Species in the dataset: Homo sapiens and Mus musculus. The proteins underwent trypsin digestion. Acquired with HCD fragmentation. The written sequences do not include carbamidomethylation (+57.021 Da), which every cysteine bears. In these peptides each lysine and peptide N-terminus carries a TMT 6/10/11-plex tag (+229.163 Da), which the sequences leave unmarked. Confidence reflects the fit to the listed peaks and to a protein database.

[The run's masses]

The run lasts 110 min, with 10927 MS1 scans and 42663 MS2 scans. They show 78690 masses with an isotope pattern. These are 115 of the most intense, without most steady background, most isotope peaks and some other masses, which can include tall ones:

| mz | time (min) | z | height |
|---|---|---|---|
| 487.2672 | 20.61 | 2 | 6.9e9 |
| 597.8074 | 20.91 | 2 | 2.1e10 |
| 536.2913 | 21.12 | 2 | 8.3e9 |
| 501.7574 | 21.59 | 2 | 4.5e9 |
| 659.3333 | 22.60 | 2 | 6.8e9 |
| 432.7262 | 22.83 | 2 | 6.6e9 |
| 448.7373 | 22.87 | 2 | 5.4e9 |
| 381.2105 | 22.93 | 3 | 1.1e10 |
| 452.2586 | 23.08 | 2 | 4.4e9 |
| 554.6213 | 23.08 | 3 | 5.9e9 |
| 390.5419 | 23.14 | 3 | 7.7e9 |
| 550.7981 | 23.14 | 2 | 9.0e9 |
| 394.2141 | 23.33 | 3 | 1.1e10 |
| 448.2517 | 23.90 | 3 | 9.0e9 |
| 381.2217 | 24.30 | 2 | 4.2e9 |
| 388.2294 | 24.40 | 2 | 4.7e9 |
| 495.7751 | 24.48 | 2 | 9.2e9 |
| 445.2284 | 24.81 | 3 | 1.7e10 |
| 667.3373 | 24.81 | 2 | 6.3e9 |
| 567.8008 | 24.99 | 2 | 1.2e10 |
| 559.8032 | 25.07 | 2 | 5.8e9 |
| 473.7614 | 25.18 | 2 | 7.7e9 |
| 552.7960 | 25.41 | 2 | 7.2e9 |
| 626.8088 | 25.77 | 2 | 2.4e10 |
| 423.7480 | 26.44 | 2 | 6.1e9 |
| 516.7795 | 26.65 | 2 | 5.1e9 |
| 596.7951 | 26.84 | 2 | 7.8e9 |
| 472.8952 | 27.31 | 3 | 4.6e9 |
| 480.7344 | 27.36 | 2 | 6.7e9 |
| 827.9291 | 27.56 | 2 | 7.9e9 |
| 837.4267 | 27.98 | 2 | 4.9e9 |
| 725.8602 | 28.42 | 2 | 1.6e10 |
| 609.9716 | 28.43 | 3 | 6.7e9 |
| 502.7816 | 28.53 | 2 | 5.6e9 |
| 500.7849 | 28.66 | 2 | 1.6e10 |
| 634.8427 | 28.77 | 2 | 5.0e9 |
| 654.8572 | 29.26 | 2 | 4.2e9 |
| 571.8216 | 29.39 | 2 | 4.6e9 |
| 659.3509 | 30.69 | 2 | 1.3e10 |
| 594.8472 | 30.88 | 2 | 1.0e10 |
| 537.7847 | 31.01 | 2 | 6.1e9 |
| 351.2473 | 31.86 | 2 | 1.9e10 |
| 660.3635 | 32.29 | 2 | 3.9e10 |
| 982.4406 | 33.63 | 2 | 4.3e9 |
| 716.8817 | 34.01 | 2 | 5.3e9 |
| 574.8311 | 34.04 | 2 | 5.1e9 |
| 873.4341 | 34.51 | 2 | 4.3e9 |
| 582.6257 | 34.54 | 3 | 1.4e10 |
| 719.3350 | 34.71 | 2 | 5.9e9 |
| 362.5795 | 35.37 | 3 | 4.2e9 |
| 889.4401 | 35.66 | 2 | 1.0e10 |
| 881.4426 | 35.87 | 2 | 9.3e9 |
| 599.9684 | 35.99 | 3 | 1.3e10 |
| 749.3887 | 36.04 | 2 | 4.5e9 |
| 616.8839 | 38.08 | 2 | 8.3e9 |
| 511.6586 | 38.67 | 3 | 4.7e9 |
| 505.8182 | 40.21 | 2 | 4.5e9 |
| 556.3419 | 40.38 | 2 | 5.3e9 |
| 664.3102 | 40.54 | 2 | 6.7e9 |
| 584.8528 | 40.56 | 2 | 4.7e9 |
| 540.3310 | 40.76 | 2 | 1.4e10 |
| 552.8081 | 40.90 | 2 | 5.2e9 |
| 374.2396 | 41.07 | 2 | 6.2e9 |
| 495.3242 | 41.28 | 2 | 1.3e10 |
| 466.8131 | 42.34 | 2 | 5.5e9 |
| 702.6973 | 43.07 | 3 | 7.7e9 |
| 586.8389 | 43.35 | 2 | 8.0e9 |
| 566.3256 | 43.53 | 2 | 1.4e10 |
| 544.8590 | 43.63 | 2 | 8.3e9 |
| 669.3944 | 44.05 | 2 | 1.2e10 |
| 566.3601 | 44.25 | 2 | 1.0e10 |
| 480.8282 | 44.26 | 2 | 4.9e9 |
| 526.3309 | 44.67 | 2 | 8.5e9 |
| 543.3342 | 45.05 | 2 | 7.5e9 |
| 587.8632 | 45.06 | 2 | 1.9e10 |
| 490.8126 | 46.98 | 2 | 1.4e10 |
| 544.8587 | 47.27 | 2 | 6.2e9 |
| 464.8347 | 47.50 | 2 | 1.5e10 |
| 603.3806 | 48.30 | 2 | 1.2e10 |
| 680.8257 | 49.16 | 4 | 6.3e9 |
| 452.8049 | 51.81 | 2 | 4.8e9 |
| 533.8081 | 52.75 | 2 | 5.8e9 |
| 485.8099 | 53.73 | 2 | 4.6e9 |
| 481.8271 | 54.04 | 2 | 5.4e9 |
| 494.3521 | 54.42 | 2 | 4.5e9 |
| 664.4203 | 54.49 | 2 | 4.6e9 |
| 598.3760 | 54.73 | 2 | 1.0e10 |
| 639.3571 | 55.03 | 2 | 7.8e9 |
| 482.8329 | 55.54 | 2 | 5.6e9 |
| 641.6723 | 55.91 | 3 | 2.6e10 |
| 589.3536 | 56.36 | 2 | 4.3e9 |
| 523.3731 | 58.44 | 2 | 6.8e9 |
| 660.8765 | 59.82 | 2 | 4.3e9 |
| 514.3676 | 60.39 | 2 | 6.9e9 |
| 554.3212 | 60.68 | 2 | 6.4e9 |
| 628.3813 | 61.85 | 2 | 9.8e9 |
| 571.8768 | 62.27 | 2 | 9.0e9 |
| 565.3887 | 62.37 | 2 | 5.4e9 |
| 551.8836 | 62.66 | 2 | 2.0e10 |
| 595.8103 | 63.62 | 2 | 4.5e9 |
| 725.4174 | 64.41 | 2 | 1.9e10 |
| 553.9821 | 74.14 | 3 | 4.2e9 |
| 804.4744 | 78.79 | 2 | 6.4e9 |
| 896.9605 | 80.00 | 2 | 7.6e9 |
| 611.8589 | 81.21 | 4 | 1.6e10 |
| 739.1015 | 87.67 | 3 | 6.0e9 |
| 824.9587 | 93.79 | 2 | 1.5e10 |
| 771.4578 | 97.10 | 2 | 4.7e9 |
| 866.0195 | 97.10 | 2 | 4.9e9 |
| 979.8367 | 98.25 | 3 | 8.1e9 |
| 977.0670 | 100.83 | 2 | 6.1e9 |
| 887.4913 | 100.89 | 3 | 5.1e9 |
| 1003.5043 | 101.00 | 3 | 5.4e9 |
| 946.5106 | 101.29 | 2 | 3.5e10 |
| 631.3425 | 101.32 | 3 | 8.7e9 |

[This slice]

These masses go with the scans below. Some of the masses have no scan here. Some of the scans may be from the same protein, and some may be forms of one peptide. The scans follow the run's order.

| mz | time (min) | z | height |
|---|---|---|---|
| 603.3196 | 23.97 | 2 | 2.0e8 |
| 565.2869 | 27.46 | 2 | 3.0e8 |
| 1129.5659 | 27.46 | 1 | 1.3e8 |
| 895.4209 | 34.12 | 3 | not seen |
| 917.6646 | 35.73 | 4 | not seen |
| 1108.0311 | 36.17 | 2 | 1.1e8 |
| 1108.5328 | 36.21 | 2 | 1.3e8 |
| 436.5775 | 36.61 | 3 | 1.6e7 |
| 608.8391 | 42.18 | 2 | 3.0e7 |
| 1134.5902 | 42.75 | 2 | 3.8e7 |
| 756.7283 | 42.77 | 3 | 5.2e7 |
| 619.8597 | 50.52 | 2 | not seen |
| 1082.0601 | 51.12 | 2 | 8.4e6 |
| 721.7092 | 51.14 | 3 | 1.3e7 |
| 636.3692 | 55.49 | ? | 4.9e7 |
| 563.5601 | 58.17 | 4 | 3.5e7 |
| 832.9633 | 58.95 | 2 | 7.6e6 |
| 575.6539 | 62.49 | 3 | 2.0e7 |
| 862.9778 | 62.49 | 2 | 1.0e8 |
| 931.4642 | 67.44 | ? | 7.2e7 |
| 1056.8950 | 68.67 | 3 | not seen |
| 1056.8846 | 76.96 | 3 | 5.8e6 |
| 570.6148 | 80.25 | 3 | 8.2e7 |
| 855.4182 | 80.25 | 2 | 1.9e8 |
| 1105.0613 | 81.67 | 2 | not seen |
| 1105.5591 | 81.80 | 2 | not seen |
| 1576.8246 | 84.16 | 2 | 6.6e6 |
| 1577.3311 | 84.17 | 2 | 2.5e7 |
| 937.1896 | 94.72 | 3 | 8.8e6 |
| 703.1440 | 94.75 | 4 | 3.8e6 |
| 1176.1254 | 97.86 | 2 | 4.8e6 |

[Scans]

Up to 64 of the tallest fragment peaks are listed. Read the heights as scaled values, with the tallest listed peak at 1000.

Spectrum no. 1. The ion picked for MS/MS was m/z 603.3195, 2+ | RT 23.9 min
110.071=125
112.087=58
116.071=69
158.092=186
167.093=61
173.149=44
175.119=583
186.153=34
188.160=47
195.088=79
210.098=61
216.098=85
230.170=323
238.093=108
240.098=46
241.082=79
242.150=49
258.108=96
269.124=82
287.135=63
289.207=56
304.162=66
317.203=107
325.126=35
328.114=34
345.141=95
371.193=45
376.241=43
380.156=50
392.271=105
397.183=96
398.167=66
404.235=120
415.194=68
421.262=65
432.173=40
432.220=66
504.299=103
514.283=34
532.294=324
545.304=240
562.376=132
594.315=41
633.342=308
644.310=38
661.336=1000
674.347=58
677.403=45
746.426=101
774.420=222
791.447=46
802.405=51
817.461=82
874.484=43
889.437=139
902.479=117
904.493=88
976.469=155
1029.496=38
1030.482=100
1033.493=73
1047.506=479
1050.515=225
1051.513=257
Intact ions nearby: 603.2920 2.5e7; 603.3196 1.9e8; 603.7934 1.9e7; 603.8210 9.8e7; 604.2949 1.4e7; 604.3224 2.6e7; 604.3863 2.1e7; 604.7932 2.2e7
Candidate peptides:
1. SSQEIQER: 0.99
Ion assignments:
| m/z | ion |
|---|---|
| 112.087 | immonium R-NH3 |
| 158.092 | y1-NH3 |
| 175.119 | y1 |
| 216.098 | int. SQ |
| 230.170 | tag ion |
| 240.098 | int. QE-H2O |
| 242.150 | int. IQ |
| 258.108 | int. QE |
| 287.135 | y2-NH3 |
| 289.207 | a1 |
| 304.162 | y2 |
| 317.203 | b1 |
| 345.141 | int. SQE |
| 371.193 | int. QEI |
| 376.241 | a2 |
| 404.235 | b2 |
| 415.194 | y3-NH3 |
| 432.220 | y3 |
| 504.299 | a3 |
| 514.283 | b3-H2O |
| 532.294 | b3 |
| 545.304 | y4 |
| 594.315 | precursor-H2O++ |
| 633.342 | a4 |
| 644.310 | b4-NH3 |
| 661.336 | b4 |
| 674.347 | y5 |
| 746.426 | a5 |
| 774.420 | b5 |
| 802.405 | y6 |
| 874.484 | a6 |
| 889.437 | y7 |
| 902.479 | b6 |

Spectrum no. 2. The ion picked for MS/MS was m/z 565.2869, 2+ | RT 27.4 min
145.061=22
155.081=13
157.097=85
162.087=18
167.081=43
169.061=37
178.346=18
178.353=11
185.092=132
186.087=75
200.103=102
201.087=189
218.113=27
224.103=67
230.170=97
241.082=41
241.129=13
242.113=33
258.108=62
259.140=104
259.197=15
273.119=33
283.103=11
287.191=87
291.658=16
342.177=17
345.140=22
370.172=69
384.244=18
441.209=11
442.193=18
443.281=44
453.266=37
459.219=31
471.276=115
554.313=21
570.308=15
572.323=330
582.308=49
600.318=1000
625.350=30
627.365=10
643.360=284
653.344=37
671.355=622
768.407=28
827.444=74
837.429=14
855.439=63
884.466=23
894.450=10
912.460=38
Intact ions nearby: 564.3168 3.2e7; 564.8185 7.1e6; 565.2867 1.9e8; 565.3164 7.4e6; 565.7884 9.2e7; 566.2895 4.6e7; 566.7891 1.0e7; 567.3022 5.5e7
Candidate peptides:
1. GPSEAPSGQA: 0.99
Ion assignments:
| m/z | ion |
|---|---|
| 145.061 | int. SG |
| 157.097 | int. PS-CO |
| 167.081 | int. PS-H2O |
| 185.092 | int. PS |
| 186.087 | int. GQ |
| 200.103 | y2-H2O |
| 201.087 | y2-NH3 |
| 218.113 | y2 |
| 224.103 | int. PSG-H2O |
| 230.170 | tag ion |
| 242.113 | int. PSG |
| 258.108 | y3-NH3 |
| 259.197 | a1 |
| 273.119 | int. SGQ |
| 287.191 | b1 |
| 345.140 | y4-NH3 |
| 370.172 | int. PSGQ |
| 384.244 | b2 |
| 441.209 | y5-H2O |
| 442.193 | y5-NH3 |
| 443.281 | a3 |
| 453.266 | b3-H2O |
| 459.219 | y5 |
| 471.276 | b3 |
| 572.323 | a4 |
| 582.308 | b4-H2O |
| 600.318 | b4 |
| 643.360 | a5 |
| 653.344 | b5-H2O |
| 671.355 | b5 |
| 768.407 | b6 |
| 827.444 | a7 |
| 837.429 | b7-H2O |
| 855.439 | b7 |
| 884.466 | a8 |
| 894.450 | b8-H2O |
| 912.460 | b8 |

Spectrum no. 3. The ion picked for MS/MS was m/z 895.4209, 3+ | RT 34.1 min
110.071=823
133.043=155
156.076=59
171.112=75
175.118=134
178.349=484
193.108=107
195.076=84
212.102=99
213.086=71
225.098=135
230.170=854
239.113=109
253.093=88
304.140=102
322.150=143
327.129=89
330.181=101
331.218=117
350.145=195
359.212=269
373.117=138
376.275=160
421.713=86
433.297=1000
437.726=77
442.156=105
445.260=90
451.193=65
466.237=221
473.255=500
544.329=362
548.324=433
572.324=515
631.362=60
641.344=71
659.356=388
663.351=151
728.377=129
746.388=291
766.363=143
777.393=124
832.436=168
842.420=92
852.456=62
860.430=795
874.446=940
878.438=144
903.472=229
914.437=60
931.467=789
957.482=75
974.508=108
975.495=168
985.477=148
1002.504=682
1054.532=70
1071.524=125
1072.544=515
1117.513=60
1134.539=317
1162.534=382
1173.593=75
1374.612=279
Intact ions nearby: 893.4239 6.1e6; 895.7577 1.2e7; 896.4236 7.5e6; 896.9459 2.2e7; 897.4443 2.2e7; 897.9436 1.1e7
Candidate peptides:
1. ENVSSNAACPDHTPTPNDDGK: 0.99
Ion assignments:
| m/z | ion |
|---|---|
| 110.071 | immonium H |
| 133.043 | immonium C(cam) |
| 212.102 | int. PN |
| 213.086 | int. PD |
| 225.098 | int. DH-CO |
| 230.170 | tag ion |
| 239.113 | int. HT |
| 253.093 | int. DH |
| 327.129 | int. PND |
| 331.218 | a1 |
| 350.145 | int. PDH |
| 359.212 | b1 |
| 373.117 | int. CPD |
| 376.275 | y1 |
| 433.297 | y2 |
| 437.726 | y6++ |
| 442.156 | int. PNDD |
| 445.260 | a2 |
| 451.193 | int. PDHT |
| 473.255 | b2 |
| 544.329 | a3 |
| 548.324 | y3 |
| 572.324 | b3 |
| 631.362 | a4 |
| 641.344 | b4-H2O |
| 659.356 | b4 |
| 663.351 | y4 |
| 728.377 | b5-H2O |
| 746.388 | b5 |
| 777.393 | y5 |
| 832.436 | a6 |
| 842.420 | b6-H2O |
| 860.430 | b6 |
| 874.446 | y6 |
| 903.472 | a7 |
| 914.437 | b7-NH3 |
| 931.467 | b7 |
| 957.482 | y7-H2O |
| 974.508 | a8 |
| 975.495 | y7 |
| 985.477 | b8-NH3 |
| 1002.504 | b8 |
| 1054.532 | y8-H2O |
| 1072.544 | y8 |
| 1134.539 | a9 |
| 1162.534 | b9 |
| 1173.593 | y9 |
| 1374.612 | b11 |

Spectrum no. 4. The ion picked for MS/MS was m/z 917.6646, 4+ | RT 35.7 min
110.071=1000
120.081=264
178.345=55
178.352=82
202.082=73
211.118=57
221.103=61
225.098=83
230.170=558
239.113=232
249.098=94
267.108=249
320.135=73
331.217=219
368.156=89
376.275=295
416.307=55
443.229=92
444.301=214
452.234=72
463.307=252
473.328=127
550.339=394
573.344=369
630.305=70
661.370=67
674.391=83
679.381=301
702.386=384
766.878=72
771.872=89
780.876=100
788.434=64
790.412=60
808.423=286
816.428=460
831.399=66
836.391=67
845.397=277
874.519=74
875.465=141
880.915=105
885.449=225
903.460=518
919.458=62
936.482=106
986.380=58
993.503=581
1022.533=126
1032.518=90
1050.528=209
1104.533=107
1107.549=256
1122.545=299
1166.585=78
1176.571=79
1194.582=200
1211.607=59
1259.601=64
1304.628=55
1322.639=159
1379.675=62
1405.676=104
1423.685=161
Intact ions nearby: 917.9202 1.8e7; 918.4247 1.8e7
Candidate peptides:
1. TIEENSFGSQTHEAASNSDSSHEGQEESSK: 0.90
Ion assignments:
| m/z | ion |
|---|---|
| 110.071 | immonium H |
| 120.081 | immonium F |
| 202.082 | int. NS |
| 211.118 | int. TH-CO |
| 221.103 | int. TH-H2O |
| 225.098 | int. SH |
| 230.170 | tag ion |
| 239.113 | int. TH |
| 249.098 | int. HE-H2O |
| 267.108 | int. HE |
| 331.217 | b1 |
| 368.156 | int. THE |
| 376.275 | y1 |
| 416.307 | a2 |
| 444.301 | b2 |
| 463.307 | y2 |
| 550.339 | y3 |
| 573.344 | b3 |
| 630.305 | y9++ |
| 661.370 | y4-H2O |
| 674.391 | a4 |
| 679.381 | y4 |
| 702.386 | b4 |
| 771.872 | b12-H2O++ |
| 780.876 | b12++ |
| 788.434 | a5 |
| 790.412 | y5-H2O |
| 808.423 | y5 |
| 816.428 | b5 |
| 836.391 | b13-H2O++ |
| 845.397 | b13++ |
| 875.465 | a6 |
| 880.915 | b14++ |
| 885.449 | b6-H2O |
| 903.460 | b6 |
| 919.458 | y6-NH3 |
| 936.482 | y6 |
| 993.503 | y7 |
| 1022.533 | a7 |
| 1032.518 | b7-H2O |
| 1050.528 | b7 |
| 1104.533 | y8-H2O |
| 1107.549 | b8 |
| 1122.545 | y8 |
| 1166.585 | a9 |
| 1176.571 | b9-H2O |
| 1194.582 | b9 |
| 1259.601 | y9 |
| 1304.628 | b10-H2O |
| 1322.639 | b10 |
| 1405.676 | b11-H2O |
| 1423.685 | b11 |

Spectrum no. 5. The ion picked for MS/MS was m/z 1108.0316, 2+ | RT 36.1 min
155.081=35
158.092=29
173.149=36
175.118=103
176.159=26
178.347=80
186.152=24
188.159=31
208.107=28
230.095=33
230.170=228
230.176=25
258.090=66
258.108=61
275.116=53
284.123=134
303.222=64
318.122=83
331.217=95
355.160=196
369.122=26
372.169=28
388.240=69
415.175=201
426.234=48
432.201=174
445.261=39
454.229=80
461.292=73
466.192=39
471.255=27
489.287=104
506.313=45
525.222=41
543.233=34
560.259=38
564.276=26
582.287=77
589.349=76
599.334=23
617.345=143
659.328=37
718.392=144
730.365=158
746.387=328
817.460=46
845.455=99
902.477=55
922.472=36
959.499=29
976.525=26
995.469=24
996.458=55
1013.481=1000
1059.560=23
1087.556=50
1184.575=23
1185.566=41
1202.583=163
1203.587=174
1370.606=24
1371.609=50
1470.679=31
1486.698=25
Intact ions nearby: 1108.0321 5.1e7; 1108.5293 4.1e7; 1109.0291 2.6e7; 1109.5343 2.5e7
Candidate peptides:
1. TGTQEVGGQDPGEAVQPCR: 0.99
Ion assignments:
| m/z | ion |
|---|---|
| 155.081 | int. PG |
| 158.092 | y1-NH3 |
| 175.118 | y1 |
| 230.095 | int. PC-CO |
| 230.170 | tag ion |
| 258.090 | int. PC |
| 258.108 | int. QE |
| 284.123 | int. PGE |
| 303.222 | a1 |
| 318.122 | y2-NH3 |
| 331.217 | b1 |
| 355.160 | int. PGEA |
| 388.240 | b2 |
| 415.175 | y3-NH3 |
| 432.201 | y3 |
| 454.229 | int. PGEAV |
| 461.292 | a3 |
| 489.287 | b3 |
| 543.233 | y4-NH3 |
| 560.259 | y4 |
| 582.287 | int. PGEAVQ |
| 589.349 | a4 |
| 599.334 | b4-H2O |
| 617.345 | b4 |
| 659.328 | y5 |
| 718.392 | a5 |
| 730.365 | y6 |
| 746.387 | b5 |
| 817.460 | a6 |
| 845.455 | b6 |
| 902.477 | b7 |
| 959.499 | b8 |
| 995.469 | y9-H2O |
| 996.458 | y9-NH3 |
| 1013.481 | y9 |
| 1059.560 | a9 |
| 1087.556 | b9 |
| 1184.575 | b10-H2O |
| 1185.566 | b10-NH3 |
| 1202.583 | b10 |
| 1203.587 | b10 iso1 |
| 1370.606 | y13 |

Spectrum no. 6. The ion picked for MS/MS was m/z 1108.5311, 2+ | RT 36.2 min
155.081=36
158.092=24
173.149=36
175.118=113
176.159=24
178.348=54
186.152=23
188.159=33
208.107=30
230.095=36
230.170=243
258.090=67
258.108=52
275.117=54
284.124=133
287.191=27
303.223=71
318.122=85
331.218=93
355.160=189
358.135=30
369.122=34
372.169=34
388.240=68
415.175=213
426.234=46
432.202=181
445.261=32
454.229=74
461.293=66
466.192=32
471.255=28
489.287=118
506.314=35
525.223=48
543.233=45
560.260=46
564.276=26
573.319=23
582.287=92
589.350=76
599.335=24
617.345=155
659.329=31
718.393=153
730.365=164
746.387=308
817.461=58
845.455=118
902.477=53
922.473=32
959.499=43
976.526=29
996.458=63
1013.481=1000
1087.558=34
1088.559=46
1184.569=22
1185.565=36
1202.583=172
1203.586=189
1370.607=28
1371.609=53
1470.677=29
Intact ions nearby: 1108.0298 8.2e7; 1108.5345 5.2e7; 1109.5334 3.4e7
Candidate peptides:
1. TGTQEVGGQDPGEAVQPCR picked at isotope +1: 0.90
Ion assignments:
| m/z | ion |
|---|---|
| 155.081 | int. PG |
| 158.092 | y1-NH3 |
| 175.118 | y1 |
| 230.095 | int. PC-CO |
| 230.170 | tag ion |
| 258.090 | int. PC |
| 258.108 | int. QE |
| 284.124 | int. PGE |
| 303.223 | a1 |
| 318.122 | y2-NH3 |
| 331.218 | b1 |
| 355.160 | int. PGEA |
| 358.135 | int. GGQD |
| 388.240 | b2 |
| 415.175 | y3-NH3 |
| 432.202 | y3 |
| 454.229 | int. PGEAV |
| 461.293 | a3 |
| 489.287 | b3 |
| 543.233 | y4-NH3 |
| 560.260 | y4 |
| 582.287 | int. PGEAVQ |
| 589.350 | a4 |
| 599.335 | b4-H2O |
| 617.345 | b4 |
| 659.329 | y5 |
| 718.393 | a5 |
| 730.365 | y6 |
| 746.387 | b5 |
| 817.461 | a6 |
| 845.455 | b6 |
| 902.477 | b7 |
| 959.499 | b8 |
| 996.458 | y9-NH3 |
| 1013.481 | y9 |
| 1087.558 | b9 |
| 1088.559 | b9 iso1 |
| 1184.569 | b10-H2O |
| 1185.565 | b10-NH3 |
| 1202.583 | b10 |
| 1203.586 | b10 iso1 |
| 1370.607 | y13 |
| 1371.609 | y13 iso1 |

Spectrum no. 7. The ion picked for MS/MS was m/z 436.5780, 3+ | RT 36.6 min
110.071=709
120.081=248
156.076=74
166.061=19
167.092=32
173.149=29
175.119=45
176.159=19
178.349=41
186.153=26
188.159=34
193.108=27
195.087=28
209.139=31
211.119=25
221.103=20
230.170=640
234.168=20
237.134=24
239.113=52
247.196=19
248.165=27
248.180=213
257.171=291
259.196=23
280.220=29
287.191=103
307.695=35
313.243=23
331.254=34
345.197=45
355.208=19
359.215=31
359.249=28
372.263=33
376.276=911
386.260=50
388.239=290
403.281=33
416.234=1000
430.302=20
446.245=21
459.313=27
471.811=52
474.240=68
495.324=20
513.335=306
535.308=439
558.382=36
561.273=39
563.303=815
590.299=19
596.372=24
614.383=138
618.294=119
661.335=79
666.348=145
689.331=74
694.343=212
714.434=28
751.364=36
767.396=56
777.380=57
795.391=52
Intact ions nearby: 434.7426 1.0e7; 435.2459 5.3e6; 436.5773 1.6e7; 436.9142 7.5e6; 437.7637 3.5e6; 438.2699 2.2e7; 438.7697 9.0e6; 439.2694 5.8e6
Candidate peptides:
1. GEFMTHK: 0.99
Ion assignments:
| m/z | ion |
|---|---|
| 110.071 | immonium H |
| 120.081 | immonium F |
| 211.119 | int. TH-CO |
| 221.103 | int. TH-H2O |
| 230.170 | tag ion |
| 239.113 | int. TH |
| 257.171 | y2++ |
| 259.196 | a1 |
| 287.191 | b1 |
| 307.695 | y3++ |
| 359.249 | y1-NH3 |
| 376.276 | y1 |
| 388.239 | a2 |
| 416.234 | b2 |
| 495.324 | y2-H2O |
| 513.335 | y2 |
| 535.308 | a3 |
| 563.303 | b3 |
| 596.372 | y3-H2O |
| 614.383 | y3 |
| 666.348 | a4 |
| 694.343 | b4 |
| 767.396 | a5 |
| 777.380 | b5-H2O |
| 795.391 | b5 |

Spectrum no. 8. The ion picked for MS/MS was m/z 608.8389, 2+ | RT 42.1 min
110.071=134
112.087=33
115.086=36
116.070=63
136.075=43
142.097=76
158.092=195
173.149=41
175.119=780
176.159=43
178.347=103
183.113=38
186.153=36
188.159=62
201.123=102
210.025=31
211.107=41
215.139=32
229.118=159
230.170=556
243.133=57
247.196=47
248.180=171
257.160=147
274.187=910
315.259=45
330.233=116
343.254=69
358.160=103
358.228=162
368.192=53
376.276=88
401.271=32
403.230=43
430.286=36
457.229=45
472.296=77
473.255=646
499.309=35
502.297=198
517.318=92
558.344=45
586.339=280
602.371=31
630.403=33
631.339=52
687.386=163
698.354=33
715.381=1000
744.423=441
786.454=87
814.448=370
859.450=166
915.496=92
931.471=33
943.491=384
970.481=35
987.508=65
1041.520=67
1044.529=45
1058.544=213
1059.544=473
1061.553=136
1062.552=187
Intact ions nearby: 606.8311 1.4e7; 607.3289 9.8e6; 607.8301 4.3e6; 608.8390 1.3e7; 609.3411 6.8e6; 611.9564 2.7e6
Candidate peptides:
1. QDLEVEVR: 0.99
Ion assignments:
| m/z | ion |
|---|---|
| 112.087 | immonium R-NH3 |
| 158.092 | y1-NH3 |
| 175.119 | y1 |
| 201.123 | int. DL-CO |
| 215.139 | int. LE-CO |
| 229.118 | int. DL |
| 230.170 | tag ion |
| 243.133 | int. LE |
| 257.160 | y2-NH3 |
| 274.187 | y2 |
| 330.233 | a1 |
| 358.160 | int. DLE |
| 358.228 | b1 |
| 403.230 | y3 |
| 457.229 | int. DLEV |
| 473.255 | b2 |
| 502.297 | y4 |
| 558.344 | a3 |
| 586.339 | b3 |
| 631.339 | y5 |
| 687.386 | a4 |
| 698.354 | b4-NH3 |
| 715.381 | b4 |
| 744.423 | y6 |
| 786.454 | a5 |
| 814.448 | b5 |
| 859.450 | y7 |
| 915.496 | a6 |
| 943.491 | b6 |

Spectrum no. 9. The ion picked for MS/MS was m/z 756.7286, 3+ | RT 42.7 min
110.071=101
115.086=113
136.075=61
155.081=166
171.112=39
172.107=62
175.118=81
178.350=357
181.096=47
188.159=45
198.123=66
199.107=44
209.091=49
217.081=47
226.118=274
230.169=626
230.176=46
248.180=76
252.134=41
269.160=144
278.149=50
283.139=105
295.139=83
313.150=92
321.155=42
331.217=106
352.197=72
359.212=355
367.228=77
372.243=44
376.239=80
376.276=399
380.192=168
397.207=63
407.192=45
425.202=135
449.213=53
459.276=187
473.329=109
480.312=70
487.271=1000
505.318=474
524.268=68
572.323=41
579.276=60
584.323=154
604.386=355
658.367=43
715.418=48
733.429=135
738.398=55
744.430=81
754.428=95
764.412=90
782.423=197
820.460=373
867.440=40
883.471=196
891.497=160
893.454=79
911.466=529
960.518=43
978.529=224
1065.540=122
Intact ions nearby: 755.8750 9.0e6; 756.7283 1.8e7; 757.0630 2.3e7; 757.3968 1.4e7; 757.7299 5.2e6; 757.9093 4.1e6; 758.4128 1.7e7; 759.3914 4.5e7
Candidate peptides:
1. EQPPTEPGPQSASEVEK: 0.99
Ion assignments:
| m/z | ion |
|---|---|
| 155.081 | int. PG |
| 171.112 | int. PT-CO |
| 181.096 | int. PT-H2O |
| 198.123 | int. QP-CO |
| 199.107 | int. PT |
| 217.081 | int. SE |
| 226.118 | int. QP |
| 230.169 | tag ion |
| 252.134 | int. PGP |
| 283.139 | int. GPQ |
| 295.139 | int. PQS-H2O |
| 313.150 | int. PQS |
| 331.217 | a1 |
| 359.212 | b1 |
| 376.276 | y1 |
| 380.192 | int. PGPQ |
| 425.202 | int. PPTE |
| 459.276 | a2 |
| 487.271 | b2 |
| 505.318 | y2 |
| 579.276 | int. PPTEPG |
| 584.323 | b3 |
| 604.386 | y3 |
| 715.418 | y4-H2O |
| 733.429 | y4 |
| 754.428 | a5 |
| 764.412 | b5-H2O |
| 782.423 | b5 |
| 820.460 | y5 |
| 883.471 | a6 |
| 891.497 | y6 |
| 893.454 | b6-H2O |
| 911.466 | b6 |
| 960.518 | y7-H2O |
| 978.529 | y7 |
| 1065.540 | b8 |

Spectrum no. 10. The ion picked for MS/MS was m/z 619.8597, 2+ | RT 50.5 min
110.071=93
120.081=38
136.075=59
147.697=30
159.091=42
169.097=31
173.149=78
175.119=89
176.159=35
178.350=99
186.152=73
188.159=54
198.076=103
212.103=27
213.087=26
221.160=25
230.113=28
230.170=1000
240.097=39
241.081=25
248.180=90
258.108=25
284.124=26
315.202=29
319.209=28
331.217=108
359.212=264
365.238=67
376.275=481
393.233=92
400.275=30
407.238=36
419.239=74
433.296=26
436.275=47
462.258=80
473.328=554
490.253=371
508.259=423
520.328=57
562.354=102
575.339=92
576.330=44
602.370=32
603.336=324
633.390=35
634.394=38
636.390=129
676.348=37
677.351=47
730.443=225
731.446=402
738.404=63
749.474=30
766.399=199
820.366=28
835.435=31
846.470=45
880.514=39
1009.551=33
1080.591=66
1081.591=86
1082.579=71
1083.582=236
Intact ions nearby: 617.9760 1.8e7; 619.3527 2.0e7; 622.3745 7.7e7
Candidate peptides: unknown

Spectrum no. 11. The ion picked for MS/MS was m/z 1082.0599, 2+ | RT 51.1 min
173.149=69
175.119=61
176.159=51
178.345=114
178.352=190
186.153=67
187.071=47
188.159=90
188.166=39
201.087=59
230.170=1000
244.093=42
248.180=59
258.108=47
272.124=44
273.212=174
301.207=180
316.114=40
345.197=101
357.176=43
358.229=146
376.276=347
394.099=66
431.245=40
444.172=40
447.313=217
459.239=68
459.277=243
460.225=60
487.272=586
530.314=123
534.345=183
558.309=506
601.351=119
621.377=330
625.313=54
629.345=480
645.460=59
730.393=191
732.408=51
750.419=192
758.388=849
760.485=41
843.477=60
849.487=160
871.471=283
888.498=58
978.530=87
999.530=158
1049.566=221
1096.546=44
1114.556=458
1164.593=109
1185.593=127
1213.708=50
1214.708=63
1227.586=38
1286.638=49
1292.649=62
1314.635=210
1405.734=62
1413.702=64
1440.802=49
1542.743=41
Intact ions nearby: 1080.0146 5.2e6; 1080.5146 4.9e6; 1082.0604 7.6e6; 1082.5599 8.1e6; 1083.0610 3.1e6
Candidate peptides:
1. AGEAAELQDAEVESSAK: 0.99
Ion assignments:
| m/z | ion |
|---|---|
| 187.071 | int. GE |
| 201.087 | int. EA |
| 230.170 | tag ion |
| 244.093 | int. QD |
| 258.108 | int. GEA |
| 272.124 | int. EAA |
| 273.212 | a1 |
| 301.207 | b1 |
| 316.114 | int. DAE |
| 357.176 | int. LQD |
| 358.229 | b2 |
| 376.276 | y1 |
| 444.172 | int. QDAE |
| 447.313 | y2 |
| 459.277 | a3 |
| 487.272 | b3 |
| 530.314 | a4 |
| 534.345 | y3 |
| 558.309 | b4 |
| 601.351 | a5 |
| 621.377 | y4 |
| 629.345 | b5 |
| 730.393 | a6 |
| 732.408 | y5-H2O |
| 750.419 | y5 |
| 758.388 | b6 |
| 843.477 | a7 |
| 849.487 | y6 |
| 871.471 | b7 |
| 978.530 | y7 |
| 999.530 | b8 |
| 1049.566 | y8 |
| 1096.546 | b9-H2O |
| 1114.556 | b9 |
| 1164.593 | y9 |
| 1185.593 | b10 |
| 1286.638 | a11 |
| 1292.649 | y10 |
| 1314.635 | b11 |
| 1405.734 | y11 |
| 1413.702 | b12 |
| 1542.743 | b13 |

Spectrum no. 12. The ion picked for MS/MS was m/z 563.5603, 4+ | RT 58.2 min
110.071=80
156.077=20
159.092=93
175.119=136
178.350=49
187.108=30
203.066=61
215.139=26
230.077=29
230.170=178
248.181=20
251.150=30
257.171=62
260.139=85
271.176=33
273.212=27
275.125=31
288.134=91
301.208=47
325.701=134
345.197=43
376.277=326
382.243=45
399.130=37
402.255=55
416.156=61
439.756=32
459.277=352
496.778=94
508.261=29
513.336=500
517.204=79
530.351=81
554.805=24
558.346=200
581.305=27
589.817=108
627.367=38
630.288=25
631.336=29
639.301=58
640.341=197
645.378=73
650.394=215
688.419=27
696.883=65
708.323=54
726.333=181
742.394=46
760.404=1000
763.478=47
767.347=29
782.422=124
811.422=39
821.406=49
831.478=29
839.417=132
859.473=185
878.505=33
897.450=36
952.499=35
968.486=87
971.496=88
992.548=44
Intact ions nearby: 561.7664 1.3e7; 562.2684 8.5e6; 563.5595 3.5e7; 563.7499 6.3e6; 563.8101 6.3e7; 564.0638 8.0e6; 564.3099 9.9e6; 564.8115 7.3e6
Candidate peptides:
1. ATGVSDVITWNDIHHK: 0.99
Ion assignments:
| m/z | ion |
|---|---|
| 110.071 | immonium H |
| 159.092 | immonium W |
| 187.108 | int. VS |
| 203.066 | int. SD |
| 215.139 | int. IT |
| 230.077 | int. ND |
| 230.170 | tag ion |
| 251.150 | int. IH |
| 257.171 | y2++ |
| 260.139 | int. TW-CO |
| 273.212 | a1 |
| 275.125 | int. HH |
| 288.134 | int. TW |
| 301.208 | b1 |
| 325.701 | y3++ |
| 376.277 | y1 |
| 382.243 | y4++ |
| 402.255 | b2 |
| 416.156 | int. WND |
| 439.756 | y5++ |
| 459.277 | b3 |
| 496.778 | y6++ |
| 513.336 | y2 |
| 517.204 | int. TWND |
| 530.351 | a4 |
| 558.346 | b4 |
| 581.305 | y7-NH3++ |
| 589.817 | y7++ |
| 627.367 | b5-H2O |
| 631.336 | y8-H2O++ |
| 640.341 | y8++ |
| 645.378 | b5 |
| 650.394 | y3 |
| 696.883 | y9++ |
| 742.394 | b6-H2O |
| 760.404 | b6 |
| 763.478 | y4 |
| 831.478 | a7 |
| 859.473 | b7 |
| 878.505 | y5 |
| 992.548 | y6 |

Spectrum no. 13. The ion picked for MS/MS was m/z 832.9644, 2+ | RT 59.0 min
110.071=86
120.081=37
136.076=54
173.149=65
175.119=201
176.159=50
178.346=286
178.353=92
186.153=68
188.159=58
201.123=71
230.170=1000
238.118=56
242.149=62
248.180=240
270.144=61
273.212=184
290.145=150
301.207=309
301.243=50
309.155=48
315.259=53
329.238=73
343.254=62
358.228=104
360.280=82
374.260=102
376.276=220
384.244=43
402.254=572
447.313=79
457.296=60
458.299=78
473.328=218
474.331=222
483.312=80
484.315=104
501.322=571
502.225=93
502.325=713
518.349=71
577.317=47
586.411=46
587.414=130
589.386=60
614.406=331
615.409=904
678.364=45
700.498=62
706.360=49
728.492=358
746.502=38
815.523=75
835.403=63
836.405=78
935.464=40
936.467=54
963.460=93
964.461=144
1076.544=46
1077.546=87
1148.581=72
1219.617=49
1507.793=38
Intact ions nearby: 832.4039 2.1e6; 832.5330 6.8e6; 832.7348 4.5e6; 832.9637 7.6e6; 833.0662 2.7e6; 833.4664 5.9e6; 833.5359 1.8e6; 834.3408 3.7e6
Candidate peptides: no reliable match

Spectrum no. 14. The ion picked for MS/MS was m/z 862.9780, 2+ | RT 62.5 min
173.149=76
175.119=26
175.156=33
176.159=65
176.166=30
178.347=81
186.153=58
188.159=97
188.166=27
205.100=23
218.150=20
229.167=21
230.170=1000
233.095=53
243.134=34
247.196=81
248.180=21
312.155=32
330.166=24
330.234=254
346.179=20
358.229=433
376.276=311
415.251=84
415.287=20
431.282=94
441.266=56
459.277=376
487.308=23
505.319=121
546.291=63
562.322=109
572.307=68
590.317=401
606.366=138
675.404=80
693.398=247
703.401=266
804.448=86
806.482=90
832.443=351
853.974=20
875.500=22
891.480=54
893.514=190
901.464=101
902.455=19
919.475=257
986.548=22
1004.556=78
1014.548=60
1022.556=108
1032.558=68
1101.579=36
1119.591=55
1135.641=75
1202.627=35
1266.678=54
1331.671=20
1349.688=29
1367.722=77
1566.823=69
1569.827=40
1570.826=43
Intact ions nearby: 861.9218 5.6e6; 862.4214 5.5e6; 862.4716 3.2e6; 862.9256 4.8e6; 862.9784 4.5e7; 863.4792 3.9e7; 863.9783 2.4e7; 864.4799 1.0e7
Candidate peptides:
1. QTMLESLSTEK: 0.99
Ion assignments:
| m/z | ion |
|---|---|
| 205.100 | int. TM-CO |
| 230.170 | tag ion |
| 233.095 | int. TM |
| 243.134 | int. LE |
| 312.155 | int. LES-H2O |
| 330.166 | int. LES |
| 330.234 | a1 |
| 346.179 | int. TML |
| 358.229 | b1 |
| 376.276 | y1 |
| 431.282 | a2 |
| 441.266 | b2-H2O |
| 459.277 | b2 |
| 487.308 | y2-H2O |
| 505.319 | y2 |
| 562.322 | a3 |
| 572.307 | b3-H2O |
| 590.317 | b3 |
| 606.366 | y3 |
| 675.404 | a4 |
| 693.398 | y4 |
| 703.401 | b4 |
| 804.448 | a5 |
| 806.482 | y5 |
| 832.443 | b5 |
| 853.974 | precursor-H2O++ |
| 875.500 | y6-H2O |
| 891.480 | a6 |
| 893.514 | y6 |
| 901.464 | b6-H2O |
| 902.455 | b6-NH3 |
| 919.475 | b6 |
| 1014.548 | b7-H2O |
| 1022.556 | y7 |
| 1032.558 | b7 |
| 1101.579 | b8-H2O |
| 1119.591 | b8 |
| 1135.641 | y8 |
| 1202.627 | b9-H2O |
| 1266.678 | y9 |
| 1331.671 | b10-H2O |
| 1349.688 | b10 |
| 1367.722 | y10 |

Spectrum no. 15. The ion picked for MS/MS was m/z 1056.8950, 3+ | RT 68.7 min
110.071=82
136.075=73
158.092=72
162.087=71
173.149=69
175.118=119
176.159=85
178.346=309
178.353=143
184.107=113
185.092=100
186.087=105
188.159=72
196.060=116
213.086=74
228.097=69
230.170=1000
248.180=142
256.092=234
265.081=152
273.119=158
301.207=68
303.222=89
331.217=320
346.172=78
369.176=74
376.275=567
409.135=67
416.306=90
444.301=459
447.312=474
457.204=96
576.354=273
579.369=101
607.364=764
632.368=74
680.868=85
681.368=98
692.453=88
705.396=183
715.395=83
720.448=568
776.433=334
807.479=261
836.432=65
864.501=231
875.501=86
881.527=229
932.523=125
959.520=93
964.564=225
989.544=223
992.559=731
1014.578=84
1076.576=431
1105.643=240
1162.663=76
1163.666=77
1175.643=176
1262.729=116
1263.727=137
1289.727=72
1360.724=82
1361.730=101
Candidate peptides:
1. TIYISGQIGM(ox)DPSSGQLVSGGVAEEAK: 0.90
Ion assignments:
| m/z | ion |
|---|---|
| 136.075 | immonium Y |
| 158.092 | int. GQ-CO |
| 185.092 | int. PS |
| 186.087 | int. GQ |
| 213.086 | int. DP |
| 230.170 | tag ion |
| 273.119 | int. SGQ |
| 303.222 | a1 |
| 331.217 | b1 |
| 376.275 | y1 |
| 416.306 | a2 |
| 444.301 | b2 |
| 447.312 | y2 |
| 457.204 | int. PSSGQ |
| 576.354 | y3 |
| 579.369 | a3 |
| 607.364 | b3 |
| 692.453 | a4 |
| 705.396 | y4 |
| 720.448 | b4 |
| 776.433 | y5 |
| 807.479 | b5 |
| 864.501 | b6 |
| 875.501 | y6 |
| 932.523 | y7 |
| 964.564 | a7 |
| 989.544 | y8 |
| 992.559 | b7 |
| 1076.576 | y9 |
| 1105.643 | b8 |
| 1162.663 | b9 |
| 1163.666 | b9 iso1 |
| 1175.643 | y10 |
| 1360.724 | b11-CH4SO |
| 1361.730 | b11-CH4SO iso1 |

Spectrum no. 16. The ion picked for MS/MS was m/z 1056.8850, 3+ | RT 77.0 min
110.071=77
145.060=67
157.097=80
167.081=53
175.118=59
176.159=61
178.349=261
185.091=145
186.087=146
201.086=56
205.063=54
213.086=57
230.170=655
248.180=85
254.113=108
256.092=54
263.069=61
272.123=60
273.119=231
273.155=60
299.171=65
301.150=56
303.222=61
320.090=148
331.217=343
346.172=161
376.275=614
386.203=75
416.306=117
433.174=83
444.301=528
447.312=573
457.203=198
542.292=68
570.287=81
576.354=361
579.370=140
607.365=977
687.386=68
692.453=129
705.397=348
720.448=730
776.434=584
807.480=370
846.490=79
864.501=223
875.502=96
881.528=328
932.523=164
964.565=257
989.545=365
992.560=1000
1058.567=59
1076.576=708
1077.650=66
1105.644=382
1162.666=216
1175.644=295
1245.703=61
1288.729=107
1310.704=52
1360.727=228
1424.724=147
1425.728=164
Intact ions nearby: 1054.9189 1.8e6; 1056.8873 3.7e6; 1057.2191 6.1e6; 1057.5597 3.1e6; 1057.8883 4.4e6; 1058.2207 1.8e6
The same precursor as scan 15, but 8 min later. The peaks in common include scan 15's y3, y4, y5, y6, y7, y8, y9 and y10.
Candidate peptides:
1. TIYISGQIGM(ox)DPSSGQLVSGGVAEEAK: 0.99
Ion assignments:
| m/z | ion |
|---|---|
| 145.060 | int. SG |
| 157.097 | int. GV |
| 167.081 | int. PS-H2O |
| 185.091 | int. PS |
| 186.087 | int. GQ |
| 201.086 | int. AE |
| 205.063 | int. GM(ox) |
| 213.086 | int. DP |
| 230.170 | tag ion |
| 254.113 | int. PSS-H2O |
| 263.069 | int. M(ox)D |
| 272.123 | int. PSS |
| 273.119 | int. SGQ |
| 299.171 | int. GQI |
| 301.150 | int. VSGG |
| 303.222 | a1 |
| 320.090 | int. GM(ox)D |
| 331.217 | b1 |
| 376.275 | y1 |
| 386.203 | int. ISGQ |
| 416.306 | a2 |
| 433.174 | int. IGM(ox)D |
| 444.301 | b2 |
| 447.312 | y2 |
| 457.203 | int. PSSGQ |
| 570.287 | int. PSSGQL |
| 576.354 | y3 |
| 579.370 | a3 |
| 607.365 | b3 |
| 687.386 | y4-H2O |
| 692.453 | a4 |
| 705.397 | y4 |
| 720.448 | b4 |
| 776.434 | y5 |
| 807.480 | b5 |
| 846.490 | b6-H2O |
| 864.501 | b6 |
| 875.502 | y6 |
| 932.523 | y7 |
| 964.565 | a7 |
| 989.545 | y8 |
| 992.560 | b7 |
| 1058.567 | y9-H2O |
| 1076.576 | y9 |
| 1077.650 | a8 |
| 1105.644 | b8 |
| 1162.666 | b9 |
| 1175.644 | y10 |
| 1245.703 | b10-CH4SO |
| 1288.729 | y11 |
| 1360.727 | b11-CH4SO |
| 1424.724 | b11 |
| 1425.728 | b11 iso1 |

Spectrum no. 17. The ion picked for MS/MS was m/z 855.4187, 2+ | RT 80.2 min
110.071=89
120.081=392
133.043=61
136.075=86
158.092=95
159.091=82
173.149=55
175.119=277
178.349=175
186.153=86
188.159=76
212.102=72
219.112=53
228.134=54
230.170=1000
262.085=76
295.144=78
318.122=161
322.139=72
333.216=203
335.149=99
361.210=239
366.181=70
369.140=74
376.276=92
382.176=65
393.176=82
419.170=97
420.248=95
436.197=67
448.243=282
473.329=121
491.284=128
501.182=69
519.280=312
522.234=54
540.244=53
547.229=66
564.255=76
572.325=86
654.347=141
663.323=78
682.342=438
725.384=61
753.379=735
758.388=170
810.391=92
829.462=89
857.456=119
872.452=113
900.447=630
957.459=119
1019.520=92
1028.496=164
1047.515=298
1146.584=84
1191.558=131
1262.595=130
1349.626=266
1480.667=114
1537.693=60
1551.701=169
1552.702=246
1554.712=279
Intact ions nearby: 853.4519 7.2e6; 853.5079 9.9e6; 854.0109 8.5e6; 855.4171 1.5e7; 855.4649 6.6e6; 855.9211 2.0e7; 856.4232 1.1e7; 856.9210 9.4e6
Candidate peptides:
1. MSAYAFFVQTCR: 0.99
Ion assignments:
| m/z | ion |
|---|---|
| 120.081 | immonium F |
| 133.043 | immonium C(cam) |
| 136.075 | immonium Y |
| 158.092 | y1-NH3 |
| 175.119 | y1 |
| 219.112 | int. AF |
| 228.134 | int. VQ |
| 230.170 | tag ion |
| 262.085 | int. TC |
| 295.144 | int. FF |
| 318.122 | y2-NH3 |
| 322.139 | int. SAY |
| 333.216 | a1 |
| 335.149 | y2 |
| 361.210 | b1 |
| 366.181 | int. AFF |
| 382.176 | int. YAF |
| 393.176 | int. SAYA |
| 419.170 | y3-NH3 |
| 420.248 | a2 |
| 436.197 | y3 |
| 448.243 | b2 |
| 491.284 | a3 |
| 519.280 | b3 |
| 547.229 | y4-NH3 |
| 564.255 | y4 |
| 654.347 | a4 |
| 663.323 | y5 |
| 682.342 | b4 |
| 725.384 | a5 |
| 753.379 | b5 |
| 810.391 | y6 |
| 872.452 | a6 |
| 900.447 | b6 |
| 957.459 | y7 |
| 1019.520 | a7 |
| 1028.496 | y8 |
| 1047.515 | b7 |
| 1146.584 | b8 |
| 1191.558 | y9 |
| 1262.595 | y10 |
| 1349.626 | y11 |

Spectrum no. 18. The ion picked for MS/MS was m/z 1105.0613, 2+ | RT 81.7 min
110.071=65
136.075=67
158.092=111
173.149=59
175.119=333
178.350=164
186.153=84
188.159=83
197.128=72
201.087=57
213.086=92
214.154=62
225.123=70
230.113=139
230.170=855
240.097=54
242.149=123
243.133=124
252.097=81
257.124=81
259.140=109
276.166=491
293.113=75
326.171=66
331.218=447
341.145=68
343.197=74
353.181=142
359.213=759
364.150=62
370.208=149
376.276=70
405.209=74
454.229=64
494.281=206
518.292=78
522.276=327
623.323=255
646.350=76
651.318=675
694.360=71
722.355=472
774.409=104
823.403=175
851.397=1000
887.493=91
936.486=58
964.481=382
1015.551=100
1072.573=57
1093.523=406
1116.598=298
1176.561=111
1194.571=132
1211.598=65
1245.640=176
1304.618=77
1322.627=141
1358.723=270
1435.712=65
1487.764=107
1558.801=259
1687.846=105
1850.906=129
Candidate peptides:
1. EYEAELETQLQQIETR: 0.99
Ion assignments:
| m/z | ion |
|---|---|
| 136.075 | immonium Y |
| 158.092 | y1-NH3 |
| 175.119 | y1 |
| 201.087 | int. EA |
| 214.154 | int. QL-CO |
| 225.123 | int. EL-H2O |
| 230.113 | int. TQ |
| 230.170 | tag ion |
| 242.149 | int. QL |
| 243.133 | int. EL |
| 257.124 | int. QQ |
| 259.140 | y2-NH3 |
| 276.166 | y2 |
| 293.113 | int. YE |
| 331.218 | a1 |
| 343.197 | int. TQL |
| 359.213 | b1 |
| 364.150 | int. YEA |
| 370.208 | int. QLQ |
| 405.209 | y3 |
| 494.281 | a2 |
| 518.292 | y4 |
| 522.276 | b2 |
| 623.323 | y10++ |
| 646.350 | y5 |
| 651.318 | b3 |
| 694.360 | a4 |
| 722.355 | b4 |
| 774.409 | y6 |
| 823.403 | a5 |
| 851.397 | b5 |
| 887.493 | y7 |
| 936.486 | a6 |
| 964.481 | b6 |
| 1015.551 | y8 |
| 1093.523 | b7 |
| 1116.598 | y9 |
| 1176.561 | b8-H2O |
| 1194.571 | b8 |
| 1245.640 | y10 |
| 1304.618 | b9-H2O |
| 1322.627 | b9 |
| 1358.723 | y11 |
| 1435.712 | b10 |
| 1487.764 | y12 |
| 1558.801 | y13 |
| 1687.846 | y14 |
| 1850.906 | y15 |

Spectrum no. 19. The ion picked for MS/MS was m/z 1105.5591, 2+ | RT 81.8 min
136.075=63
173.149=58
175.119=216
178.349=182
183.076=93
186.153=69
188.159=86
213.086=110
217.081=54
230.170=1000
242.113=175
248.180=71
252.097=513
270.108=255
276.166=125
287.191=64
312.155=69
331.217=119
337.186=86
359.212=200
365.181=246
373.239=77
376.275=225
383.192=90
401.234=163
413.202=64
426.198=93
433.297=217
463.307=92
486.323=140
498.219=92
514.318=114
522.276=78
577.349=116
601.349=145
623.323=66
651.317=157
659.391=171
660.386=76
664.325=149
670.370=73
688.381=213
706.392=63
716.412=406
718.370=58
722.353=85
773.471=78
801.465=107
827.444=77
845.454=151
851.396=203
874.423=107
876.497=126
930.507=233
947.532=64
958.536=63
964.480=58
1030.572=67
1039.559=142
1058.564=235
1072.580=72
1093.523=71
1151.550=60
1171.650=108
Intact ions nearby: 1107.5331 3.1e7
Candidate peptides:
1. EYEAELETQLQQIETR picked at isotope +1: 0.85
Ion assignments:
| m/z | ion |
|---|---|
| 136.075 | immonium Y |
| 175.119 | y1 |
| 230.170 | tag ion |
| 276.166 | y2 |
| 331.217 | a1 |
| 359.212 | b1 |
| 522.276 | b2 |
| 623.323 | y10++ |
| 651.317 | b3 |
| 722.353 | b4 |
| 851.396 | b5 |
| 964.480 | b6 |
| 1093.523 | b7 |

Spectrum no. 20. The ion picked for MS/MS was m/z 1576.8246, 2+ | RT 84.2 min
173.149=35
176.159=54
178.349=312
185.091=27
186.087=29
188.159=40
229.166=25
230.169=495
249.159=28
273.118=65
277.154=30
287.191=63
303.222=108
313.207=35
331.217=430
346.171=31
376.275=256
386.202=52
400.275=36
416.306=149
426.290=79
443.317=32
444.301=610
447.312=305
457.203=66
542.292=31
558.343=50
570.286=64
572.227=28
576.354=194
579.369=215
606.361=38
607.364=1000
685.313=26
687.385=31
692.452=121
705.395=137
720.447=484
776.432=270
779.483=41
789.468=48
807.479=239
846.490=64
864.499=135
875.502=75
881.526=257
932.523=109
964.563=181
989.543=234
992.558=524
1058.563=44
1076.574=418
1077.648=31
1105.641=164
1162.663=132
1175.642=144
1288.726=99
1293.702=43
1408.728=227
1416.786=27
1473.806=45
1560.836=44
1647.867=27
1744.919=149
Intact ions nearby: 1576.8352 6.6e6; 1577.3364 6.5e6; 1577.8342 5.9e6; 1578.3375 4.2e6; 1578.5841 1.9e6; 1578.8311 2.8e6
Relative to scan 16, the neutral mass is about 16.00 Da lighter. The peaks in common include scan 16's y4, y5, y6, y7, y8, y9, y10 and y11. Moved by the same mass: that scan's b11 to 1408.728.
Candidate peptides:
1. TIYISGQIGMDPSSGQLVSGGVAEEAK: 0.99
Ion assignments:
| m/z | ion |
|---|---|
| 185.091 | int. PS |
| 186.087 | int. GQ |
| 230.169 | tag ion |
| 249.159 | int. IY-CO |
| 273.118 | int. SGQ |
| 277.154 | int. IY |
| 303.222 | a1 |
| 331.217 | b1 |
| 376.275 | y1 |
| 386.202 | int. ISGQ |
| 416.306 | a2 |
| 426.290 | b2-H2O |
| 444.301 | b2 |
| 447.312 | y2 |
| 457.203 | int. PSSGQ |
| 558.343 | y3-H2O |
| 570.286 | int. PSSGQL |
| 576.354 | y3 |
| 579.369 | a3 |
| 607.364 | b3 |
| 687.385 | y4-H2O |
| 692.452 | a4 |
| 705.395 | y4 |
| 720.447 | b4 |
| 776.432 | y5 |
| 779.483 | a5 |
| 789.468 | b5-H2O |
| 807.479 | b5 |
| 846.490 | b6-H2O |
| 864.499 | b6 |
| 875.502 | y6 |
| 932.523 | y7 |
| 964.563 | a7 |
| 989.543 | y8 |
| 992.558 | b7 |
| 1058.563 | y9-H2O |
| 1076.574 | y9 |
| 1077.648 | a8 |
| 1105.641 | b8 |
| 1162.663 | b9 |
| 1175.642 | y10 |
| 1288.726 | y11 |
| 1293.702 | b10 |
| 1408.728 | b11 |
| 1416.786 | y12 |
| 1473.806 | y13 |
| 1560.836 | y14 |
| 1647.867 | y15 |
| 1744.919 | y16 |

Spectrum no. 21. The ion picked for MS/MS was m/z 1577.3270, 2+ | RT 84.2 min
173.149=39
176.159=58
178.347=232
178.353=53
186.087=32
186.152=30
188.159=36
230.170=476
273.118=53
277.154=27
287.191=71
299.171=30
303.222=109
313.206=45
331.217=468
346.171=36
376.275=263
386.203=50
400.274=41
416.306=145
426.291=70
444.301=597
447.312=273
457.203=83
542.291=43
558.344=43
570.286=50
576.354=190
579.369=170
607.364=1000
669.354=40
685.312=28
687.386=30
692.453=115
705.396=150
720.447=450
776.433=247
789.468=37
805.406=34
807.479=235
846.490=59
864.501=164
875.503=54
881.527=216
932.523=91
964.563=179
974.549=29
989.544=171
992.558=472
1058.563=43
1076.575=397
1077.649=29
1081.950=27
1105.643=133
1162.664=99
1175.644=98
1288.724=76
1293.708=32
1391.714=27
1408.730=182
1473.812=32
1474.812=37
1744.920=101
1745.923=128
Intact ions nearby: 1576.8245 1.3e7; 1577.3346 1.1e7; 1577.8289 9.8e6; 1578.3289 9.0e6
Candidate peptides:
1. TIYISGQIGMDPSSGQLVSGGVAEEAK picked at isotope +1: 0.98
Ion assignments:
| m/z | ion |
|---|---|
| 186.087 | int. GQ |
| 230.170 | tag ion |
| 273.118 | int. SGQ |
| 277.154 | int. IY |
| 299.171 | int. GQI |
| 303.222 | a1 |
| 331.217 | b1 |
| 376.275 | y1 |
| 386.203 | int. ISGQ |
| 416.306 | a2 |
| 426.291 | b2-H2O |
| 444.301 | b2 |
| 447.312 | y2 |
| 457.203 | int. PSSGQ |
| 558.344 | y3-H2O |
| 570.286 | int. PSSGQL |
| 576.354 | y3 |
| 579.369 | a3 |
| 607.364 | b3 |
| 687.386 | y4-H2O |
| 692.453 | a4 |
| 705.396 | y4 |
| 720.447 | b4 |
| 776.433 | y5 |
| 789.468 | b5-H2O |
| 807.479 | b5 |
| 846.490 | b6-H2O |
| 864.501 | b6 |
| 875.503 | y6 |
| 932.523 | y7 |
| 964.563 | a7 |
| 974.549 | b7-H2O |
| 989.544 | y8 |
| 992.558 | b7 |
| 1058.563 | y9-H2O |
| 1076.575 | y9 |
| 1077.649 | a8 |
| 1105.643 | b8 |
| 1162.664 | b9 |
| 1175.644 | y10 |
| 1288.724 | y11 |
| 1293.708 | b10 |
| 1391.714 | b11-NH3 |
| 1408.730 | b11 |
| 1473.812 | y13 |
| 1474.812 | y13 iso1 |
| 1744.920 | y16 |
| 1745.923 | y16 iso1 |

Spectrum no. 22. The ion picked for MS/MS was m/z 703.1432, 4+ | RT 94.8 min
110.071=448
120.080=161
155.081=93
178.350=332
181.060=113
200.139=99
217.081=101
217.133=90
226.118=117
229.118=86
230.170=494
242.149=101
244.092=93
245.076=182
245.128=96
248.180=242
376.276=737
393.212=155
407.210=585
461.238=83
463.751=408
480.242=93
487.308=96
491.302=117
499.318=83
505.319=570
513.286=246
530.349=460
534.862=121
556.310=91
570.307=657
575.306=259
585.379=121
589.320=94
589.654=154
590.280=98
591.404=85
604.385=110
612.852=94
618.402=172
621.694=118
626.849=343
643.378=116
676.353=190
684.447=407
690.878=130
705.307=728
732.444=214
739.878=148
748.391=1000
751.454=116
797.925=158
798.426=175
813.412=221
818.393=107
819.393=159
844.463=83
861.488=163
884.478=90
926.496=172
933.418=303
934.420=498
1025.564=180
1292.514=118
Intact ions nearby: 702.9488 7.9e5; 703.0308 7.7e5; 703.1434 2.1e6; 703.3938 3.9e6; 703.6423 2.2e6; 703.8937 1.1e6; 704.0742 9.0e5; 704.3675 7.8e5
Candidate peptides:
1. VMDTHLVNIQDVILQENLEK: 0.99
Ion assignments:
| m/z | ion |
|---|---|
| 110.071 | immonium H |
| 217.081 | int. DT |
| 230.170 | tag ion |
| 242.149 | int. IQ |
| 244.092 | int. QD |
| 376.276 | y1 |
| 407.210 | b5++ |
| 463.751 | b6++ |
| 487.308 | y2-H2O |
| 505.319 | y2 |
| 513.286 | b7++ |
| 570.307 | b8++ |
| 575.306 | b3 |
| 618.402 | y3 |
| 626.849 | b9++ |
| 676.353 | b4 |
| 690.878 | b10++ |
| 732.444 | y4 |
| 739.878 | b11-NH3++ |
| 748.391 | b11++ |
| 797.925 | b12++ |
| 798.426 | b12++ iso1 |
| 813.412 | b5 |
| 844.463 | y5-NH3 |
| 861.488 | y5 |
| 926.496 | b6 |
| 1025.564 | b7 |

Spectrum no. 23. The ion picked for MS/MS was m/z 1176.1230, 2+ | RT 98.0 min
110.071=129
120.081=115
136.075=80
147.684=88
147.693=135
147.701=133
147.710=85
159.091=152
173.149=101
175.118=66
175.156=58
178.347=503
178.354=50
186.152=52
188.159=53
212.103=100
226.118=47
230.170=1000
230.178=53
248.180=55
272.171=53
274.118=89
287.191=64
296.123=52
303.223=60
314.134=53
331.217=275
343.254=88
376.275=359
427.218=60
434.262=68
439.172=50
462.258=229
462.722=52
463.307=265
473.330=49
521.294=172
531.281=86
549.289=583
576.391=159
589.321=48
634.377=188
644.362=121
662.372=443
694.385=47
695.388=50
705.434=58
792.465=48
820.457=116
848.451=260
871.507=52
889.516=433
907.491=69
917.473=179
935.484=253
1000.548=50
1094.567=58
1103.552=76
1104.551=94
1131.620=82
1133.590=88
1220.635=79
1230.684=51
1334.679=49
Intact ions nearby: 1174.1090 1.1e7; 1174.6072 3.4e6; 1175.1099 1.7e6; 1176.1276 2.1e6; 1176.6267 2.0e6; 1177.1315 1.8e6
Candidate peptides:
1. TMSLWSWVNQPSELSK: 0.99
Ion assignments:
| m/z | ion |
|---|---|
| 159.091 | immonium W |
| 226.118 | int. QP |
| 230.170 | tag ion |
| 274.118 | int. WS |
| 296.123 | int. PSE-H2O |
| 303.223 | a1 |
| 314.134 | int. PSE |
| 331.217 | b1 |
| 376.275 | y1 |
| 427.218 | int. PSEL |
| 434.262 | a2 |
| 462.258 | b2 |
| 463.307 | y2 |
| 521.294 | a3 |
| 531.281 | b3-H2O |
| 549.289 | b3 |
| 576.391 | y3 |
| 634.377 | a4 |
| 644.362 | b4-H2O |
| 662.372 | b4 |
| 705.434 | y4 |
| 792.465 | y5 |
| 820.457 | a5 |
| 848.451 | b5 |
| 871.507 | y6-H2O |
| 889.516 | y6 |
| 907.491 | a6 |
| 917.473 | b6-H2O |
| 935.484 | b6 |
| 1000.548 | y7-NH3 |
| 1103.552 | b7-H2O |
| 1104.551 | b7-H2O iso1 |
| 1131.620 | y8 |
| 1220.635 | b8 |
| 1230.684 | y9 |
| 1334.679 | b9 |

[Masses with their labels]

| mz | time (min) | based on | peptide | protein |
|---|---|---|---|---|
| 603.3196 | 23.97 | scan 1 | SSQEIQER | OGFR |
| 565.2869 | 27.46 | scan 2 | GPSEAPSGQA | DPP3 |
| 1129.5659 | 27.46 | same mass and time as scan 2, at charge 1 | GPSEAPSGQA | DPP3 |
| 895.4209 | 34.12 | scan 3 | ENVSSNAACPDHTPTPNDDGK | GOLGA5 |
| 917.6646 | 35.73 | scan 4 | TIEENSFGSQTHEAASNSDSSHEGQEESSK | GOLGA5 |
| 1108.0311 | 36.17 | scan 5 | TGTQEVGGQDPGEAVQPCR | OGFR |
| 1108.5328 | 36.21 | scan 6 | TGTQEVGGQDPGEAVQPCR picked at isotope +1 | OGFR |
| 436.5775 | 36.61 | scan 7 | GEFMTHK | Cald1 |
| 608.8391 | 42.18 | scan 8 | QDLEVEVR | ESYT2 (or a close relative) |
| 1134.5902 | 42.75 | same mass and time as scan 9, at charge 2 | EQPPTEPGPQSASEVEK | OGFR |
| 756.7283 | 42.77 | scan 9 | EQPPTEPGPQSASEVEK | OGFR |
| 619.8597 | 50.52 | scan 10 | unknown | - |
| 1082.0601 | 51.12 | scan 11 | AGEAAELQDAEVESSAK | OGFR |
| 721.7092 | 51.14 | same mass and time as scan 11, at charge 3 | AGEAAELQDAEVESSAK | OGFR |
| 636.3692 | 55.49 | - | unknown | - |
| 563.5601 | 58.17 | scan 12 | ATGVSDVITWNDIHHK | Dtx3l |
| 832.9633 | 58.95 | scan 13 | unknown | - |
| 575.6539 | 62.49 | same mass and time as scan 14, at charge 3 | QTMLESLSTEK | GOLGA5 |
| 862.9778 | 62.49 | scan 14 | QTMLESLSTEK | GOLGA5 |
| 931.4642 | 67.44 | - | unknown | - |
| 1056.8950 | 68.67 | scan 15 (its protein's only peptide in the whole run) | TIYISGQIGM(ox)DPSSGQLVSGGVAEEAK | RIDA (rests on one peptide) |
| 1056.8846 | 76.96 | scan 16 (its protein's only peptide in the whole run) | TIYISGQIGM(ox)DPSSGQLVSGGVAEEAK | RIDA (rests on one peptide) |
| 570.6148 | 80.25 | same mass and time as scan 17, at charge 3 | MSAYAFFVQTCR | HMGB3 |
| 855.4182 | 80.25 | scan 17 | MSAYAFFVQTCR | HMGB3 |
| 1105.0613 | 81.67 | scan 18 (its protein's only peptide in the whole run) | EYEAELETQLQQIETR | NDE1 (rests on one peptide) |
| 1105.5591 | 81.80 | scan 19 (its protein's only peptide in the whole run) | EYEAELETQLQQIETR picked at isotope +1 | NDE1 (rests on one peptide) |
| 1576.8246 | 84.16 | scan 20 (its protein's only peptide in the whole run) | TIYISGQIGMDPSSGQLVSGGVAEEAK | RIDA (rests on one peptide) |
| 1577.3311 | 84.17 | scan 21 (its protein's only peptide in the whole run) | TIYISGQIGMDPSSGQLVSGGVAEEAK picked at isotope +1 | RIDA (rests on one peptide) |
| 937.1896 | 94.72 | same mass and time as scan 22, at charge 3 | VMDTHLVNIQDVILQENLEK | TBC1D5 |
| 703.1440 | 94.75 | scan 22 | VMDTHLVNIQDVILQENLEK | TBC1D5 |
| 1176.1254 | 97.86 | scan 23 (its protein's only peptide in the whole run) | TMSLWSWVNQPSELSK | MTMR9 (rests on one peptide) |

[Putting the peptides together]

- Scans 1, 5, 6, 9 and 11: 4 peptides of Opioid growth factor receptor (OGFR, Q9NZT2). These scans cover residues 159-166, 393-409, 426-444 and 657-673 of its 677 residues.
- Scans 3, 4 and 14: 3 peptides of Golgin subfamily A member 5 (GOLGA5, Q8TBA6). These scans cover residues 170-220 and 602-612 of its 731 residues.